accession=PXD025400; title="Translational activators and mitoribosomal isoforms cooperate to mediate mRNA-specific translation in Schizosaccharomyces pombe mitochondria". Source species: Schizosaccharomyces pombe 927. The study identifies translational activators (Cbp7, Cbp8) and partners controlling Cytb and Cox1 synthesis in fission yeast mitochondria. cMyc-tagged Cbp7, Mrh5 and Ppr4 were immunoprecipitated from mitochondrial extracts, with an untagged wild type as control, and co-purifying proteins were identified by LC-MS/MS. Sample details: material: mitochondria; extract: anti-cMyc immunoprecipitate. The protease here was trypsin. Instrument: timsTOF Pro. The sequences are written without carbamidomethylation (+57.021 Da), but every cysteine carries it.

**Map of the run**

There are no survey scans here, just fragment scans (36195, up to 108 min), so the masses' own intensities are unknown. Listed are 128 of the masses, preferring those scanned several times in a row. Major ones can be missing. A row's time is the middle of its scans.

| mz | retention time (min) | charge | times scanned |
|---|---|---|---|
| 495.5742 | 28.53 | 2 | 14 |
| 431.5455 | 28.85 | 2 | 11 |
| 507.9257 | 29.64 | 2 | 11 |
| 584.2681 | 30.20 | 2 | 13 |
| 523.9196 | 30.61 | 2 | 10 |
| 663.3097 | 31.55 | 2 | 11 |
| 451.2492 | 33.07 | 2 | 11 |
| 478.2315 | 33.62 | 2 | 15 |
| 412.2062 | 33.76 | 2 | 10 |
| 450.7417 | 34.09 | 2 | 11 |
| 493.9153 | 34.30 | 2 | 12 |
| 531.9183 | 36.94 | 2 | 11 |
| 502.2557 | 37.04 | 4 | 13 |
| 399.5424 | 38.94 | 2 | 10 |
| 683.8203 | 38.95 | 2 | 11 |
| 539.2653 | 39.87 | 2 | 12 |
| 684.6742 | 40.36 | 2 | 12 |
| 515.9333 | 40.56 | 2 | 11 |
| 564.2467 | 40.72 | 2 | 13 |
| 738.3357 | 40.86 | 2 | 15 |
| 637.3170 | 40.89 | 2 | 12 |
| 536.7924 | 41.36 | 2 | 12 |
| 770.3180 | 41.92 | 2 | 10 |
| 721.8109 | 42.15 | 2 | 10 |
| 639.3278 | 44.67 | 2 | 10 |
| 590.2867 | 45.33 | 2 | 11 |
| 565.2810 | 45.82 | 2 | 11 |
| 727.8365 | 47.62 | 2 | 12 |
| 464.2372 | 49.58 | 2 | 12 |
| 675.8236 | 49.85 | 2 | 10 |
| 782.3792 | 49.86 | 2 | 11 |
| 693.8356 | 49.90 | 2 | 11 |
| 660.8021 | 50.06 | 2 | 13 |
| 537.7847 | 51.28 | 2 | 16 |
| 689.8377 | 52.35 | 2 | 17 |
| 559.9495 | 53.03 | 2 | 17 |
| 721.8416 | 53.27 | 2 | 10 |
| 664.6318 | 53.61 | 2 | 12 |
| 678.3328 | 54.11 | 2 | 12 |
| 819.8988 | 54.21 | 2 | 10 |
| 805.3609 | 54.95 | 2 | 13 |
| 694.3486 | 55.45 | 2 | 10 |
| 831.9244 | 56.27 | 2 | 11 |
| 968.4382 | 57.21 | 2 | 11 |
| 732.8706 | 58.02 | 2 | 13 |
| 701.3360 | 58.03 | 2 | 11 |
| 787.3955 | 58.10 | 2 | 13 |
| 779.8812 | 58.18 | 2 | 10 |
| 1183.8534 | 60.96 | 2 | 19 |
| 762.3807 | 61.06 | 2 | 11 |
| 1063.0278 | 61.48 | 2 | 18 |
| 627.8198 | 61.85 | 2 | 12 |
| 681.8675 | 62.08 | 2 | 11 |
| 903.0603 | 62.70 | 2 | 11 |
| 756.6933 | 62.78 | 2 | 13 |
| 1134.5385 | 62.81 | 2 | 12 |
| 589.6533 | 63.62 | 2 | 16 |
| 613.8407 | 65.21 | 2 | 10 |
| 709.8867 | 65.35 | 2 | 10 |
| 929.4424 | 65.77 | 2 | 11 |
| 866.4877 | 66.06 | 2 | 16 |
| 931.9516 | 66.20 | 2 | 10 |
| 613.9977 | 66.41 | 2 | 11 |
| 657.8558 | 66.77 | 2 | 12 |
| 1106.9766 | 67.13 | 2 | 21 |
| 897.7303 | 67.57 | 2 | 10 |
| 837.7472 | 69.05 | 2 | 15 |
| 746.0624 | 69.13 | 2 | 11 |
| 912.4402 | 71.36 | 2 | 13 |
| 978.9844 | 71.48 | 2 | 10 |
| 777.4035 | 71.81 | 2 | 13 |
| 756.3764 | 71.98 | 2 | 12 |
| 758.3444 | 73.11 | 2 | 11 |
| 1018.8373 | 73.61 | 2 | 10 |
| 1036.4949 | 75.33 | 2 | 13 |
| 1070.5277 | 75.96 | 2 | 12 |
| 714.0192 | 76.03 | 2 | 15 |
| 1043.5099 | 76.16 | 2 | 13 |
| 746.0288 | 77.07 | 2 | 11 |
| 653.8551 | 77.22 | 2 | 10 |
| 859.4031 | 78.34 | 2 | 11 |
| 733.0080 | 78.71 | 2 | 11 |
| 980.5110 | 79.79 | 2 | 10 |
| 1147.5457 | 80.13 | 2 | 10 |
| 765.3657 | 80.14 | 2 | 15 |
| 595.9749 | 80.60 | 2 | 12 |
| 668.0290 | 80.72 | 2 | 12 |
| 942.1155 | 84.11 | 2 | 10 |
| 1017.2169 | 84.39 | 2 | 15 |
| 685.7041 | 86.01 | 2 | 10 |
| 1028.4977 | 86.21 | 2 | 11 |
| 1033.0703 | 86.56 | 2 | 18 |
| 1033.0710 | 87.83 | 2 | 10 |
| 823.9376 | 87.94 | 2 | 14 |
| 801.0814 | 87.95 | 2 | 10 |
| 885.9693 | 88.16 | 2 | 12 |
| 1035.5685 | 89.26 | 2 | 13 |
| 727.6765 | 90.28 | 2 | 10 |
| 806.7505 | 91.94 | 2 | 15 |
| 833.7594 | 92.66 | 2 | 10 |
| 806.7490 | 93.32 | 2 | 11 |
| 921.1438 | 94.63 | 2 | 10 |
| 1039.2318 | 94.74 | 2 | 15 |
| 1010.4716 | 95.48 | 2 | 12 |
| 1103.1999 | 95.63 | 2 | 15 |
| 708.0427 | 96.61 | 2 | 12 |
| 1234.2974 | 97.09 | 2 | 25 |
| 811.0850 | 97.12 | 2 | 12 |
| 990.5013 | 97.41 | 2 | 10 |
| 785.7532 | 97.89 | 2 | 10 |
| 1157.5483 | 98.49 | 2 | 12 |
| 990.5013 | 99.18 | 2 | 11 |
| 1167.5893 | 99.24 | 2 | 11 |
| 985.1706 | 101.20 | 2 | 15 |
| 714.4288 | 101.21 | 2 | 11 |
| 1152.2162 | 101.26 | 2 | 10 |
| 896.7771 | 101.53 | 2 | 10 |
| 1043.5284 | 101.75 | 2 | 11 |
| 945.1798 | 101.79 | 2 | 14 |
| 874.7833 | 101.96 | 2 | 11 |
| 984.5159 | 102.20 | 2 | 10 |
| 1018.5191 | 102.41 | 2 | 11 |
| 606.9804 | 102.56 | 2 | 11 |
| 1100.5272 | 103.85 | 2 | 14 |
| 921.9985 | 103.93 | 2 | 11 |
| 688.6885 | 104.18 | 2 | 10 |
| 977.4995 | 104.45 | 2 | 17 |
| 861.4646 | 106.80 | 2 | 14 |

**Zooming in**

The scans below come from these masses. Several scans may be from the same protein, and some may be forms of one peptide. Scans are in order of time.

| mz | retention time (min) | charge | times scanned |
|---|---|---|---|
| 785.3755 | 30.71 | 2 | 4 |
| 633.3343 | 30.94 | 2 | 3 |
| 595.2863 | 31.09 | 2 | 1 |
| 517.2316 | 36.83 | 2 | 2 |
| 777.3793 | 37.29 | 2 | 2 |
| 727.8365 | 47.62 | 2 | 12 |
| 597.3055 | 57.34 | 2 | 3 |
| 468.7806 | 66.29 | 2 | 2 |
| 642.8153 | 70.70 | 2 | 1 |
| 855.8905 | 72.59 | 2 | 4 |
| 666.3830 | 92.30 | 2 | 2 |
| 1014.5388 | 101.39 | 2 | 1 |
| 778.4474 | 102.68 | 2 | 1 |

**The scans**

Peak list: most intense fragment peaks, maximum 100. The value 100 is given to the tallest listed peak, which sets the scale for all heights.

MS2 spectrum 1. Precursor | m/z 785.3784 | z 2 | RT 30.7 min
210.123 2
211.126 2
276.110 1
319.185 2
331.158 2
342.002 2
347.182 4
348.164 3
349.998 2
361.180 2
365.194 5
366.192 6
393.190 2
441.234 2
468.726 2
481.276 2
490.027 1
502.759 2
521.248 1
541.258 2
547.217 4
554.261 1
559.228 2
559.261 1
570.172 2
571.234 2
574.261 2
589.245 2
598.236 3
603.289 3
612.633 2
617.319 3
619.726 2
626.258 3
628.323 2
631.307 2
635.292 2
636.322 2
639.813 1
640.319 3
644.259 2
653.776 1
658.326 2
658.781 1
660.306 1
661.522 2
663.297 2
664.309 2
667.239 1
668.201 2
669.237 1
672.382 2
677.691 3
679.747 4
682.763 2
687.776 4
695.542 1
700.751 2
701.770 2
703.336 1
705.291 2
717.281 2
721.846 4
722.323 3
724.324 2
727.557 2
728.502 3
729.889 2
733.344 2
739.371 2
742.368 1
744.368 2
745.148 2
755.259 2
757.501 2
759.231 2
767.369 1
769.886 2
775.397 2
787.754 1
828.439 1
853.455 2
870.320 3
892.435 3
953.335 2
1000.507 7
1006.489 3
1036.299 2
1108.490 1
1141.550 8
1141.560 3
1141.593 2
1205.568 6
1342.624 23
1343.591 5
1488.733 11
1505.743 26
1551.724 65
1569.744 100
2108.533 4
Top candidate: QVHPDTGISNQAM(ox)R, probability 0.90
Peak annotations: 393.190 y3, 521.248 y4, 635.292 y5, 722.323 y6, 892.435 y8, 1108.490 y10, 1205.568 y11, 603.289 y11++, 1342.624 y12, 365.194 b3, 658.326 y6-CH4SO, 705.291 y6-NH3, 828.439 y8-CH4SO, 1141.560 y11-CH4SO, 663.297 y12-NH3++, 210.123 b2-H2O, 347.182 b3-H2O, 348.164 b3-NH3, 559.261 b5-H2O, 660.306 b6-H2O, 1569.744 parent

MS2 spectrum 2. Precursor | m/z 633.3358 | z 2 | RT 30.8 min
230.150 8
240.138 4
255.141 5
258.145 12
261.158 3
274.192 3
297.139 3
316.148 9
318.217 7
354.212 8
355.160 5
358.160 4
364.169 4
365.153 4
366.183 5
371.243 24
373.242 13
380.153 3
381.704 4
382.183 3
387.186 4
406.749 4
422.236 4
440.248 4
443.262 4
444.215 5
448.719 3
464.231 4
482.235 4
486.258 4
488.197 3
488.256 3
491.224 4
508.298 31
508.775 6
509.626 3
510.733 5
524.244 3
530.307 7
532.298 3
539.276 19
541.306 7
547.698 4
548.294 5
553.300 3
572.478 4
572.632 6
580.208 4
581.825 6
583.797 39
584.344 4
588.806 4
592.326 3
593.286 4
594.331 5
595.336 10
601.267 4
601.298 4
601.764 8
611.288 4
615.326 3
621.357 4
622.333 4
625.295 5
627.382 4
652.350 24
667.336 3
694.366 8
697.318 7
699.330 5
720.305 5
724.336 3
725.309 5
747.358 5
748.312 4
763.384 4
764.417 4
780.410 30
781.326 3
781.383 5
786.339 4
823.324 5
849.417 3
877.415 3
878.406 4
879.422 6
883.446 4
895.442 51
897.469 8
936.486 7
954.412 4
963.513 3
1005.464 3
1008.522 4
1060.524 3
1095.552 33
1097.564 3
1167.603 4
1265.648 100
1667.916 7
Top candidate: VASLDQGSHPVR, probability 0.99
Peak annotations: 274.192 y2, 371.243 y3, 508.298 y4, 595.336 y5, 652.350 y6, 780.410 y7, 1008.522 y9, 1095.552 y10, 583.797 y11++, 258.145 b3, 486.258 b5, 895.442 b9, 354.212 y3-NH3, 763.384 y7-NH3, 381.704 y7-H2O++, 539.276 y10-H2O++, 240.138 b3-H2O, 877.415 b9-H2O, 878.406 b9-NH3, 230.150 a3, 316.148 int SLD, 387.186 int ASLD

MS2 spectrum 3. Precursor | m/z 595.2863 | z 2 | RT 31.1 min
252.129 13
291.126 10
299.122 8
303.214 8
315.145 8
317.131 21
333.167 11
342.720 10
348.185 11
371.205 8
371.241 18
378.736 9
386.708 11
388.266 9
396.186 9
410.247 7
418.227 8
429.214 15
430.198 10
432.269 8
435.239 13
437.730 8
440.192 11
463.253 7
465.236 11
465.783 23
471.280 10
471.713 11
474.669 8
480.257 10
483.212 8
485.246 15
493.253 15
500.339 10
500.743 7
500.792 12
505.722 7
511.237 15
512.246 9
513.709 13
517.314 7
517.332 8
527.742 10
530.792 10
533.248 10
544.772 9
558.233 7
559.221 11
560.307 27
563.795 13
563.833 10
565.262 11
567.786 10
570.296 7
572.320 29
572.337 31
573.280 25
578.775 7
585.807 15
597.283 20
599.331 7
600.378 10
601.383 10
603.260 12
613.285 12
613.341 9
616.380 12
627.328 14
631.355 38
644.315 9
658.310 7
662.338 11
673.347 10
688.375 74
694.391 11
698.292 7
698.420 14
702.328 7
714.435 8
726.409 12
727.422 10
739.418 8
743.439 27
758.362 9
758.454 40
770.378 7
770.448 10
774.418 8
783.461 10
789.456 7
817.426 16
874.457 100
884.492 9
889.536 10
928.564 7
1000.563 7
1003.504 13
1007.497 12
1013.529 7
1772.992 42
Top candidate: DAEWGAEQKR, probability 0.99
Peak annotations: 303.214 y2, 560.307 y4, 631.355 y5, 688.375 y6, 874.457 y7, 437.730 y7++, 1003.504 y8, 559.221 b5, 613.341 y5-H2O, 429.214 y7-NH3++, 493.253 y8-H2O++, 315.145 int WGA

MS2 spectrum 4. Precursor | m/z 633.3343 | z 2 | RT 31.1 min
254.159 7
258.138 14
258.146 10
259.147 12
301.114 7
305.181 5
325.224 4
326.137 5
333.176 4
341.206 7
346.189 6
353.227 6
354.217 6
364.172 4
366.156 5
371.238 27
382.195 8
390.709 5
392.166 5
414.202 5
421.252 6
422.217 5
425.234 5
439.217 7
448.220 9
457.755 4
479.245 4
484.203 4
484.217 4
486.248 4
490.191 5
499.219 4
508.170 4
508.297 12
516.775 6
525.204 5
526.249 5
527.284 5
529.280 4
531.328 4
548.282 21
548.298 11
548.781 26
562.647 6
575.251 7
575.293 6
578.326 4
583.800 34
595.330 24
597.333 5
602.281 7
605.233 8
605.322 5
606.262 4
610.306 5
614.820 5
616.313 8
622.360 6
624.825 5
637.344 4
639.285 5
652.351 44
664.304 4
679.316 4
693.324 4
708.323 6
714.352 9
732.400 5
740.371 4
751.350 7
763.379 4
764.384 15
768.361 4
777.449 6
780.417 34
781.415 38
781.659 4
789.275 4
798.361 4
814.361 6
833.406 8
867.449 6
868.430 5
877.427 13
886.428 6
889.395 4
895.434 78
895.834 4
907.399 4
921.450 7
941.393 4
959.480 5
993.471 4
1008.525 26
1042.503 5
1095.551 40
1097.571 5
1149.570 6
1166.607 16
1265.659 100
Same precursor as scan 2 and at about the same time. Recurring here: that scan's y3, y4, y5, y6, y7, y9, y10 and y11++.
Top candidate: VASLDQGSHPVR, probability 0.99
Peak annotations: 371.238 y3, 508.297 y4, 595.330 y5, 652.351 y6, 780.417 y7, 390.709 y7++, 1008.525 y9, 1095.551 y10, 548.282 y10++, 1166.607 y11, 583.800 y11++, 258.146 b3, 486.248 b5, 895.434 b9, 448.220 b9++, 353.227 y3-H2O, 354.217 y3-NH3, 763.379 y7-NH3, 382.195 y7-NH3++, 1149.570 y11-NH3, 575.293 y11-NH3++, 740.371 b8-H2O, 877.427 b9-H2O, 439.217 b9-H2O++, 624.825 parent-NH3++, 1265.659 parent, 301.114 int DQG, 414.202 int LDQG, 548.781 y10++ M+1

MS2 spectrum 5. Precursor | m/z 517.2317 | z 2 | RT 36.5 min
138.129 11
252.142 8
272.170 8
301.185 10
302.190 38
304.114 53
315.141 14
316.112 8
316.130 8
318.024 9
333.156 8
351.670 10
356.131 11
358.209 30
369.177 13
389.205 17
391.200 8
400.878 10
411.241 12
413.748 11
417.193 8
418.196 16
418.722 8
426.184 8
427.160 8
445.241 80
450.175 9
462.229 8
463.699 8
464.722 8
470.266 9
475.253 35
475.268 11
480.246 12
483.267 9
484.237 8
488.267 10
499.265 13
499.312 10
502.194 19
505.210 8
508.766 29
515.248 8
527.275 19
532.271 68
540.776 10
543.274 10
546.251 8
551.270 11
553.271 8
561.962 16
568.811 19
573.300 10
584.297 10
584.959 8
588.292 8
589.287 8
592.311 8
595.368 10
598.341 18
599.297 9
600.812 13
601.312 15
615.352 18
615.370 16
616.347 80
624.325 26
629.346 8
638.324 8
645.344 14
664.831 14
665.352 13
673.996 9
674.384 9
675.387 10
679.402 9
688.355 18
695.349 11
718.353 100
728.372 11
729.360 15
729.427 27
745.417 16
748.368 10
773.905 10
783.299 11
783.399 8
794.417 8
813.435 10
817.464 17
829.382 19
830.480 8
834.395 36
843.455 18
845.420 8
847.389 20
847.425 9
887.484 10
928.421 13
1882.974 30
Against scan 3, the neutral mass is about 156.11 Da lighter. Moved by the same mass: that scan's y5 to 475.253 (y4 here), y6 to 532.271 (y5 here), y7 to 718.353 (y6 here), y8 to 847.389 (y7 here).
Top candidate: DAEWGAEQK, probability 0.99
Peak annotations: 475.253 y4, 532.271 y5, 718.353 y6, 847.389 y7, 316.112 b3, 502.194 b4, 515.248 y5-NH3, 829.382 y7-H2O
Looks chimeric with: STDLVASGPGK, charge 2, m/z 516.27; its peaks: 301.185 y3, 304.114 b3, 358.209 y4, 445.241 y5, 843.455 y9

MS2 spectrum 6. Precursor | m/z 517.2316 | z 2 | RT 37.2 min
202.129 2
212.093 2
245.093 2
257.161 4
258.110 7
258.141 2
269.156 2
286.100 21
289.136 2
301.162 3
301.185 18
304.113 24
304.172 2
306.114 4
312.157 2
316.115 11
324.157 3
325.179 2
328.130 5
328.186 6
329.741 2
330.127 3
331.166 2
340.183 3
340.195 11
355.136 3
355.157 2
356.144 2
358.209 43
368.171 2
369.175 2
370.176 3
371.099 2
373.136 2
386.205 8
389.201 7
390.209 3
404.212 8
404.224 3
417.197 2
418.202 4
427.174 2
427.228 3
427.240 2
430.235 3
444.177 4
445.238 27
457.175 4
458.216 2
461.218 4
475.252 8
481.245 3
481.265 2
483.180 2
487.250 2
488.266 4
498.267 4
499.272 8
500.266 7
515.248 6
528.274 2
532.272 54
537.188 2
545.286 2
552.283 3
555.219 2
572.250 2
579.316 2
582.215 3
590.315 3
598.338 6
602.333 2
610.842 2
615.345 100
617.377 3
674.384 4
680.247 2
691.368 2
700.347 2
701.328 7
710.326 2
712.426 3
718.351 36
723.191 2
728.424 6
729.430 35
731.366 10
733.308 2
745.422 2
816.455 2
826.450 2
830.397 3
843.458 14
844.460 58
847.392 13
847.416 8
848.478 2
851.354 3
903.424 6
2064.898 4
The same precursor as scan 5. The peaks in common include scan 5's b3, y4, y5, y6 and y7.
Top candidate: DAEWGAEQK, probability 0.99
Peak annotations: 404.212 y3, 475.252 y4, 532.272 y5, 718.351 y6, 847.392 y7, 316.115 b3, 257.161 y2-H2O, 258.141 y2-NH3, 386.205 y3-H2O, 458.216 y4-NH3, 515.248 y5-NH3, 700.347 y6-H2O, 701.328 y6-NH3, 258.110 int GAE
Looks chimeric with: STDLVASGPGK, charge 2, m/z 516.27; its peaks: 301.185 y3, 304.113 b3, 358.209 y4, 417.197 b4, 445.238 y5, 615.345 y7, 728.424 y8, 843.458 y9

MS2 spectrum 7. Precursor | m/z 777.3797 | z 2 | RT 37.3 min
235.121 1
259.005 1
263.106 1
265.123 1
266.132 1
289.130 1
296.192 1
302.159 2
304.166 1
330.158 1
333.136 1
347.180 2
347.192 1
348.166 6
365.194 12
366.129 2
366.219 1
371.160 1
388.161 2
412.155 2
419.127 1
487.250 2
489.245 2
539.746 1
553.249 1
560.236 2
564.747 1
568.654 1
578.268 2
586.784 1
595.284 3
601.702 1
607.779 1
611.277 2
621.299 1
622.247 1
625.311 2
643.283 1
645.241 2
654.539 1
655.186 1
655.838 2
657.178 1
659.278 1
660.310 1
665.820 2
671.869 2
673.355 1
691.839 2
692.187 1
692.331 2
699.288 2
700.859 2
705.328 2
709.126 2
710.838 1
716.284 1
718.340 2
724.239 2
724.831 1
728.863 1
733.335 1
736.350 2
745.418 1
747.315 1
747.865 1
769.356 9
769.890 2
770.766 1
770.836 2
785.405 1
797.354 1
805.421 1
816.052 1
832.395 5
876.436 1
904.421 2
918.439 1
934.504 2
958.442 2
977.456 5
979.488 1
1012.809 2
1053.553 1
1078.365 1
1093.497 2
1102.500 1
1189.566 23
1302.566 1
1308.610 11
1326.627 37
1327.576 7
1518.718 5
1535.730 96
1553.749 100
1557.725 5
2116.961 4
Compared with scan 1, the neutral mass is about 16.00 Da lighter. Recurring here: scan 1's b3. Shifted by that mass, divided by the ion's charge: that scan's y8 to 876.436, y11 to 1189.566, y11++ to 595.284, y12 to 1326.627.
Top candidate: QVHPDTGISNQAMR, probability 0.90
Peak annotations: 876.436 y8, 489.245 y9++, 1189.566 y11, 595.284 y11++, 1326.627 y12, 365.194 b3, 289.130 y2-NH3, 1308.610 y12-H2O, 347.180 b3-H2O, 348.166 b3-NH3, 660.310 b6-H2O, 918.439 b9-NH3, 1553.749 parent, 371.160 int PDTG

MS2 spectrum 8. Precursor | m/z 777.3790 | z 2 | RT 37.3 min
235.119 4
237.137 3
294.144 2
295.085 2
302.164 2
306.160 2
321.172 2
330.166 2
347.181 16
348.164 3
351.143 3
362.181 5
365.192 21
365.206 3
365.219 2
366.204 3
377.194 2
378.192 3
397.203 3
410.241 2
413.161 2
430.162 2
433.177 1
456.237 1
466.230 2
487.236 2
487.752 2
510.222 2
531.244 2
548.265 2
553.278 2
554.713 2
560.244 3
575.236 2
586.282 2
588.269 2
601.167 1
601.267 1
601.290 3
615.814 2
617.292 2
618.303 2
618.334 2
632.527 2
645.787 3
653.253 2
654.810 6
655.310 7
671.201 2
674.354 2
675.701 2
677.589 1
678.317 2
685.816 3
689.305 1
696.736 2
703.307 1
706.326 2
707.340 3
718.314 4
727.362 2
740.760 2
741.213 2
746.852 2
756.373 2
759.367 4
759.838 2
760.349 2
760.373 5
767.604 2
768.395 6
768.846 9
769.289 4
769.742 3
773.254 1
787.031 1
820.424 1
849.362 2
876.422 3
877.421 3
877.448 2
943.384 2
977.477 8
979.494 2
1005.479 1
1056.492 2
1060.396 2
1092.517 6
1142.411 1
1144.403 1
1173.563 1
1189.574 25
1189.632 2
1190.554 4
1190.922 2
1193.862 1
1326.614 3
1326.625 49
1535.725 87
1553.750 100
Same precursor as scan 7 and at about the same time. Shared peaks include that scan's b3, y8, y11 and y12.
Top candidate: QVHPDTGISNQAMR, probability 0.99
Peak annotations: 306.160 y2, 377.194 y3, 706.326 y6, 876.422 y8, 977.477 y9, 1092.517 y10, 1189.574 y11, 1326.625 y12, 365.192 b3, 678.317 b6, 689.305 y6-NH3, 586.282 y11-H2O++, 654.810 y12-H2O++, 655.310 y12-NH3++, 347.181 b3-H2O, 348.164 b3-NH3, 560.244 b5-NH3, 718.314 b7-NH3, 1553.750 parent, 877.421 y8 M+1

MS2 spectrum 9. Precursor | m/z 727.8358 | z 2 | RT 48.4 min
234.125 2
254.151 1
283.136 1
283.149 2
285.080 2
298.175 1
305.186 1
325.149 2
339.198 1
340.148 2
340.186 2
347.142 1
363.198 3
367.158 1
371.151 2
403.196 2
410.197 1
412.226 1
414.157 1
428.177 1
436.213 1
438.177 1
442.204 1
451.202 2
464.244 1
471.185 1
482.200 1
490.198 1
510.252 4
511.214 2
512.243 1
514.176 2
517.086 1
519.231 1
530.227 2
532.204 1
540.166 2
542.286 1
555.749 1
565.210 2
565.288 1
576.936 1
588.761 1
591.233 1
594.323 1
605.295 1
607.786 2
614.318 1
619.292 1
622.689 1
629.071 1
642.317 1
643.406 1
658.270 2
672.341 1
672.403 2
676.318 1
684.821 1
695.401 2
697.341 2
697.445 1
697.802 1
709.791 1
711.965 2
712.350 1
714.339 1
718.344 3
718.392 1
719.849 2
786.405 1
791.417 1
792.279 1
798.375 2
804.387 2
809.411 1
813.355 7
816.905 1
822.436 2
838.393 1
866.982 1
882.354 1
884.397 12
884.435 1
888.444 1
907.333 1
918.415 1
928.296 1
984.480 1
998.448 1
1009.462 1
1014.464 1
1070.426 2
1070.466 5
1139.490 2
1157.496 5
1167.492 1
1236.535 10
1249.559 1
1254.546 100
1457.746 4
Top candidate: SLPSGEASESFSEK, probability 0.90
Peak annotations: 510.252 y4, 813.355 y7, 884.397 y8, 1070.466 y10, 1157.496 y11, 1254.546 y12, 298.175 b3, 642.317 b7, 1139.490 y11-H2O, 1236.535 y12-H2O

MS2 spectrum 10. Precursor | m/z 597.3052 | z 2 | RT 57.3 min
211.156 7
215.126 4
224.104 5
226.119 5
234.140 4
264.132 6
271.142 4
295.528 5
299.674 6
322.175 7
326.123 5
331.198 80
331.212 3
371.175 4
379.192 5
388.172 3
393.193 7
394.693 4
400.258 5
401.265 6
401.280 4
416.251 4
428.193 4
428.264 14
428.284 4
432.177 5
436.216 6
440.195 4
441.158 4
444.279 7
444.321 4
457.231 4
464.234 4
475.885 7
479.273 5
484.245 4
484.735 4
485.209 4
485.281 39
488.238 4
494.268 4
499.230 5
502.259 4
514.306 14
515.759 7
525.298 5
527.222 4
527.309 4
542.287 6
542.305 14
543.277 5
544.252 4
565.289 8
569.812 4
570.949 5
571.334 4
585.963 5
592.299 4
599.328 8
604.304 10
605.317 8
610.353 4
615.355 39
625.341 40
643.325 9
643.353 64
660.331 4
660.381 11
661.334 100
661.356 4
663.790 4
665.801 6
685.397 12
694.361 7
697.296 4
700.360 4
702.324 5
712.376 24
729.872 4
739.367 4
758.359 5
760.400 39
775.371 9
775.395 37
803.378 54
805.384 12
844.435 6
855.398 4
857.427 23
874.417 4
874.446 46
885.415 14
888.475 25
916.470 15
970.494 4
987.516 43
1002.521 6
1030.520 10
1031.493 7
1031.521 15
Top candidate: unassigned

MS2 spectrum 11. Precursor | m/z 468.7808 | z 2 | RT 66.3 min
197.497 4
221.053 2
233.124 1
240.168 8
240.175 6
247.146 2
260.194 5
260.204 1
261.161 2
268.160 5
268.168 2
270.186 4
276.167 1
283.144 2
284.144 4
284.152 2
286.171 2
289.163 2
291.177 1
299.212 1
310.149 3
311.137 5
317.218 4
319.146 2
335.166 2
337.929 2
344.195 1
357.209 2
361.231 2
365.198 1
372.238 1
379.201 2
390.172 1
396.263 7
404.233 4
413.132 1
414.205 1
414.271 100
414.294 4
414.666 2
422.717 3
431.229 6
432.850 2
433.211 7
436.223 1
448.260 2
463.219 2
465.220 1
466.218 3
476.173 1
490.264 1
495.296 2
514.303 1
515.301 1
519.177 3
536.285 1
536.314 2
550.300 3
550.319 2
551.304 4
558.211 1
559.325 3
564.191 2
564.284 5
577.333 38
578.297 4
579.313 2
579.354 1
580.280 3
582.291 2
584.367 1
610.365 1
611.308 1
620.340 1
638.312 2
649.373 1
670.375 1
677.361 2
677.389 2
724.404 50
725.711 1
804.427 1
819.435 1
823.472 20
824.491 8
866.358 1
Top candidate: IVFYPGIK, probability 0.99
Peak annotations: 260.194 y2, 317.218 y3, 414.271 y4, 577.333 y5, 724.404 y6, 823.472 y7, 620.340 b5, 677.361 b6, 396.263 y4-H2O, 649.373 a6, 247.146 int VF, 268.168 int PGI, 283.144 int FY-CO, 311.137 int FY, 431.229 int YPGI

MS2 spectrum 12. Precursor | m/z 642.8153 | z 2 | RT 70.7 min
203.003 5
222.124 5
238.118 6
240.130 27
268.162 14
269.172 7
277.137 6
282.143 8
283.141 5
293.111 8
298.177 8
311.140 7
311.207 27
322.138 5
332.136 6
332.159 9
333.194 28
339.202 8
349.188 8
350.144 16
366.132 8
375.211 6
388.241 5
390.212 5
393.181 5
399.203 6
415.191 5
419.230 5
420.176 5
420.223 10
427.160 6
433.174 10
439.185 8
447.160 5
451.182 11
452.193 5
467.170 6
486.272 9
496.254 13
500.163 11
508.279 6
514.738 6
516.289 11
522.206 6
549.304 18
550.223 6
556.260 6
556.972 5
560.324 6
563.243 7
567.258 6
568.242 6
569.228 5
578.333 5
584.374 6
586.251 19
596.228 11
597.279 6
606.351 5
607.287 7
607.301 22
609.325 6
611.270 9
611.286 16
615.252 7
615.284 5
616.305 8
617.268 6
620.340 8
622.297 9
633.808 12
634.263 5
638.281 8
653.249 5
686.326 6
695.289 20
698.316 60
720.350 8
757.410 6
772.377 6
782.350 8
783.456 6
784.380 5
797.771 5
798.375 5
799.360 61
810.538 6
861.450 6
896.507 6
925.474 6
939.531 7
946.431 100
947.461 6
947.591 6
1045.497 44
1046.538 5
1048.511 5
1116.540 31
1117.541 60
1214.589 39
Top candidate: APAVFTSDYWK, probability 0.99
Peak annotations: 333.194 y2, 496.254 y3, 611.286 y4, 698.316 y5, 799.360 y6, 946.431 y7, 1045.497 y8, 1116.540 y9, 607.301 y10++, 240.130 b3, 339.202 b4, 486.272 b5, 782.350 y6-NH3, 514.738 y8-NH3++, 222.124 b3-H2O, 311.207 a4, 633.808 parent-H2O++, 366.132 int SDY, 419.230 int AVFT, 451.182 int FTSD

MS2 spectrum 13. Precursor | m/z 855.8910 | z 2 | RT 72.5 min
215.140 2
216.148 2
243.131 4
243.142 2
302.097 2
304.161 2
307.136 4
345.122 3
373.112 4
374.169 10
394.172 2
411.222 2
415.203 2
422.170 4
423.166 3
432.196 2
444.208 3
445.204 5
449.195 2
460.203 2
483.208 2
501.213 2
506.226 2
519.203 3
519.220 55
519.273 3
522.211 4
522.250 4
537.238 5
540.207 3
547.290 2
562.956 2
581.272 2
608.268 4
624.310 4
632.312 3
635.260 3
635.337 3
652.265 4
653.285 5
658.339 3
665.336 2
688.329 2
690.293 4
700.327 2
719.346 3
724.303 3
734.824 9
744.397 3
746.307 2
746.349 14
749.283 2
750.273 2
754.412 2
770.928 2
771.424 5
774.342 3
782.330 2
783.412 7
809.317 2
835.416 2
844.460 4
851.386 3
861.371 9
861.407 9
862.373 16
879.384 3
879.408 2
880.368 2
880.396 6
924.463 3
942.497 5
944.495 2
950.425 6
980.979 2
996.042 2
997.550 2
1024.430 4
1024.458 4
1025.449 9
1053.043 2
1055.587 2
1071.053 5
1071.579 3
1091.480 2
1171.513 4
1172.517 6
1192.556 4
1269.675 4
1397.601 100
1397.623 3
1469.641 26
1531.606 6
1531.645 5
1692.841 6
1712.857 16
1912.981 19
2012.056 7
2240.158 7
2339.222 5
Top candidate: ELAPEFYDNIPDCK, probability 0.99
Peak annotations: 422.170 y3, 519.220 y4, 632.312 y5, 746.349 y6, 861.371 y7, 1024.430 y8, 1171.513 y9, 1397.601 y11, 734.824 y12++, 243.131 b2, 411.222 b4, 1192.556 b10, 501.213 y4-H2O, 690.293 y11-H2O++, 522.250 b5-H2O, 215.140 a2, 374.169 int PEF, 445.204 int APEF, 506.226 int YDNI, 537.238 int PEFY, 540.207 int FYDN

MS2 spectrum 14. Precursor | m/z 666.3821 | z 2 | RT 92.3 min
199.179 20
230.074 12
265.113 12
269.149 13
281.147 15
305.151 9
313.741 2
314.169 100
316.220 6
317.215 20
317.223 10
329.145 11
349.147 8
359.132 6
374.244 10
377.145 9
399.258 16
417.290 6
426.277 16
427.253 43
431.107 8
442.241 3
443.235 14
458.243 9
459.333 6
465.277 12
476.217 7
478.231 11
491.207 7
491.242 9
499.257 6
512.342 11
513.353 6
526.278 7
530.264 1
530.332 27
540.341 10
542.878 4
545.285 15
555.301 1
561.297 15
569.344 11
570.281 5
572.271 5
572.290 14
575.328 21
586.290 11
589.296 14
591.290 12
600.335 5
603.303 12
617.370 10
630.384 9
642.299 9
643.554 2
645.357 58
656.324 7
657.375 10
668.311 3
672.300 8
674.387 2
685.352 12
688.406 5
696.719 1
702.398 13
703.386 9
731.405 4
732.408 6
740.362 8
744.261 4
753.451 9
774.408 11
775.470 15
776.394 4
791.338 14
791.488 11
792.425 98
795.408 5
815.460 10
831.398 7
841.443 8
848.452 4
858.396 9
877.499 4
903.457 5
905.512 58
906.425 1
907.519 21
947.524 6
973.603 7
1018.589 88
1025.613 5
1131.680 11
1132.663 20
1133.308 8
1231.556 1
Top candidate: AELILFDNVLGK, probability 0.99
Peak annotations: 317.215 y3, 530.332 y5, 645.357 y6, 792.425 y7, 905.512 y8, 1018.589 y9, 1131.680 y10, 314.169 b3, 427.253 b4, 540.341 b5, 399.258 y4-NH3, 774.408 y7-H2O, 512.342 a5, 657.375 parent-H2O++, 329.145 int DNV, 374.244 int ILF, 377.145 int FDN, 476.217 int FDNV

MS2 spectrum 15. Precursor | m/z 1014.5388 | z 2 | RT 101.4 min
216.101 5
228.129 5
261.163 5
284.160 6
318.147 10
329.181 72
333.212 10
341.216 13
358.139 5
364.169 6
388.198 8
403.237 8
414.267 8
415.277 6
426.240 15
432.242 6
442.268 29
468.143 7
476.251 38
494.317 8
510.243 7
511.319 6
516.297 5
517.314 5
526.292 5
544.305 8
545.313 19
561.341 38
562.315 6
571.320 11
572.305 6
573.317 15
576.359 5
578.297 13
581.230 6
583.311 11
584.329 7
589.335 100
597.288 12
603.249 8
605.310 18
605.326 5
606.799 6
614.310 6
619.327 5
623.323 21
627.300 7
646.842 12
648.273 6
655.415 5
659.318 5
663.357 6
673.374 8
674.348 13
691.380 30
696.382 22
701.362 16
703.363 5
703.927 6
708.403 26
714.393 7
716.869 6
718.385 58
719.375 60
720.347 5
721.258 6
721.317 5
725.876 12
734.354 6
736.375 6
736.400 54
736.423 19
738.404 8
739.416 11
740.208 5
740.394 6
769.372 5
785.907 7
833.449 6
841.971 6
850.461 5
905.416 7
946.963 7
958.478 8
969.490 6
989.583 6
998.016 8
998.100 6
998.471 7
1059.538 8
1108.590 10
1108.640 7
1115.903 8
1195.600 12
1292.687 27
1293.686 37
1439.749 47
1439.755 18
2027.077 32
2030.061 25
Top candidate: TNILFFPSPSIDLSYVSK, probability 0.99
Peak annotations: 333.212 y3, 583.311 y5, 696.382 y6, 1108.590 y10, 1195.600 y11, 1292.687 y12, 646.842 y12++, 1439.749 y13, 850.461 y15++, 216.101 b2, 329.181 b3, 442.268 b4, 589.335 b5, 736.400 b6, 833.449 b7, 571.320 b5-H2O, 572.305 b5-NH3, 718.385 b6-H2O, 719.375 b6-NH3, 561.341 a5, 526.292 int PSIDL, 597.288 int PSPSID, 1293.686 y12 M+1

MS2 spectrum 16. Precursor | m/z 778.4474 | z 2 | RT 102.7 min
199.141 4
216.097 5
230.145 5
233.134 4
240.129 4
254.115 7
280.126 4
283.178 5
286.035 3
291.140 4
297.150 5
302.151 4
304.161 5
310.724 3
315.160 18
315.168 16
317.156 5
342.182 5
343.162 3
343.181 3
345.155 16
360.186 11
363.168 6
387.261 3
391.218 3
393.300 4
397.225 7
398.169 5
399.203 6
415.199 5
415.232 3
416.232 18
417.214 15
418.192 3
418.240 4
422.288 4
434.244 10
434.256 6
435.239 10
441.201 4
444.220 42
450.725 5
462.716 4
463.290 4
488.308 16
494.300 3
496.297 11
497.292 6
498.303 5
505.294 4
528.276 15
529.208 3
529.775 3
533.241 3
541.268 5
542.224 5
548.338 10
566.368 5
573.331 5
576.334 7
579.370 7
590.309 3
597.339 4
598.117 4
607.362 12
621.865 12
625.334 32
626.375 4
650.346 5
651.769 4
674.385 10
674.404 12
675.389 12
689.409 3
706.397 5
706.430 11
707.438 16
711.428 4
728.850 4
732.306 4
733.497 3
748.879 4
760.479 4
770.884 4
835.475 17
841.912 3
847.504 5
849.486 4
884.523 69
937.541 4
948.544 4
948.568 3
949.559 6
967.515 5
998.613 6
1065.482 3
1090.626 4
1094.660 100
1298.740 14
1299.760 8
Top candidate: GTVGFPLPIWVEIK, probability 0.90
Peak annotations: 488.308 y4, 674.385 y5, 884.523 y7, 1094.660 y9, 1298.740 y11, 315.168 b4, 434.256 y7-NH3++, 444.220 b5-H2O, 302.151 int GFP, 397.225 int PIW, 415.199 int WVE, 415.232 int GFPL, 607.362 int PLPIW, 625.334 int PIWVE, 706.430 int PLPIWV

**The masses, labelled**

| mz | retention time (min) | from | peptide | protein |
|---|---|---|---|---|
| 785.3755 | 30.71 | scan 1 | QVHPDTGISNQAM(ox)R | htb1 |
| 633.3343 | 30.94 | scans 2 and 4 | VASLDQGSHPVR | mug190 |
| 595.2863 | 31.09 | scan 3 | DAEWGAEQKR | mug190 |
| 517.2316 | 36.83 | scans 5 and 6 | DAEWGAEQK | mug190 |
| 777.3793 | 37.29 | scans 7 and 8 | QVHPDTGISNQAMR | htb1 |
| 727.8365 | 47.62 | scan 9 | SLPSGEASESFSEK | mug190 |
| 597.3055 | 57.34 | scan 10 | unassigned | - |
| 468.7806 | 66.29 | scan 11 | IVFYPGIK | mug190 |
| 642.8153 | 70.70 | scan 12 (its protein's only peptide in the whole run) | APAVFTSDYWK | SPCC594.02c (rests on one peptide) |
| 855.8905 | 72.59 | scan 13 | ELAPEFYDNIPDCK | dsd1 |
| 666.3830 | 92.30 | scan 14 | AELILFDNVLGK | dsd1 |
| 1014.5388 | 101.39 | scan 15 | TNILFFPSPSIDLSYVSK | mug190 |
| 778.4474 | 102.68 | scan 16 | GTVGFPLPIWVEIK | mug190 |

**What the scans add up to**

- Scans 2, 3, 4, 5, 6, 9, 11, 15 and 16: 7 peptides of Meiotically up-regulated gene 190 protein (mug190, Q9USG8). These scans cover residues 138-155, 210-219, 275-286, 292-305 and 354-375 of its 1188 residues.
- Scans 13 and 14: 2 peptides of Sphingolipid delta(4)-desaturase (dsd1, O59715). These scans cover residues 167-178 and 309-322 of its 362 residues.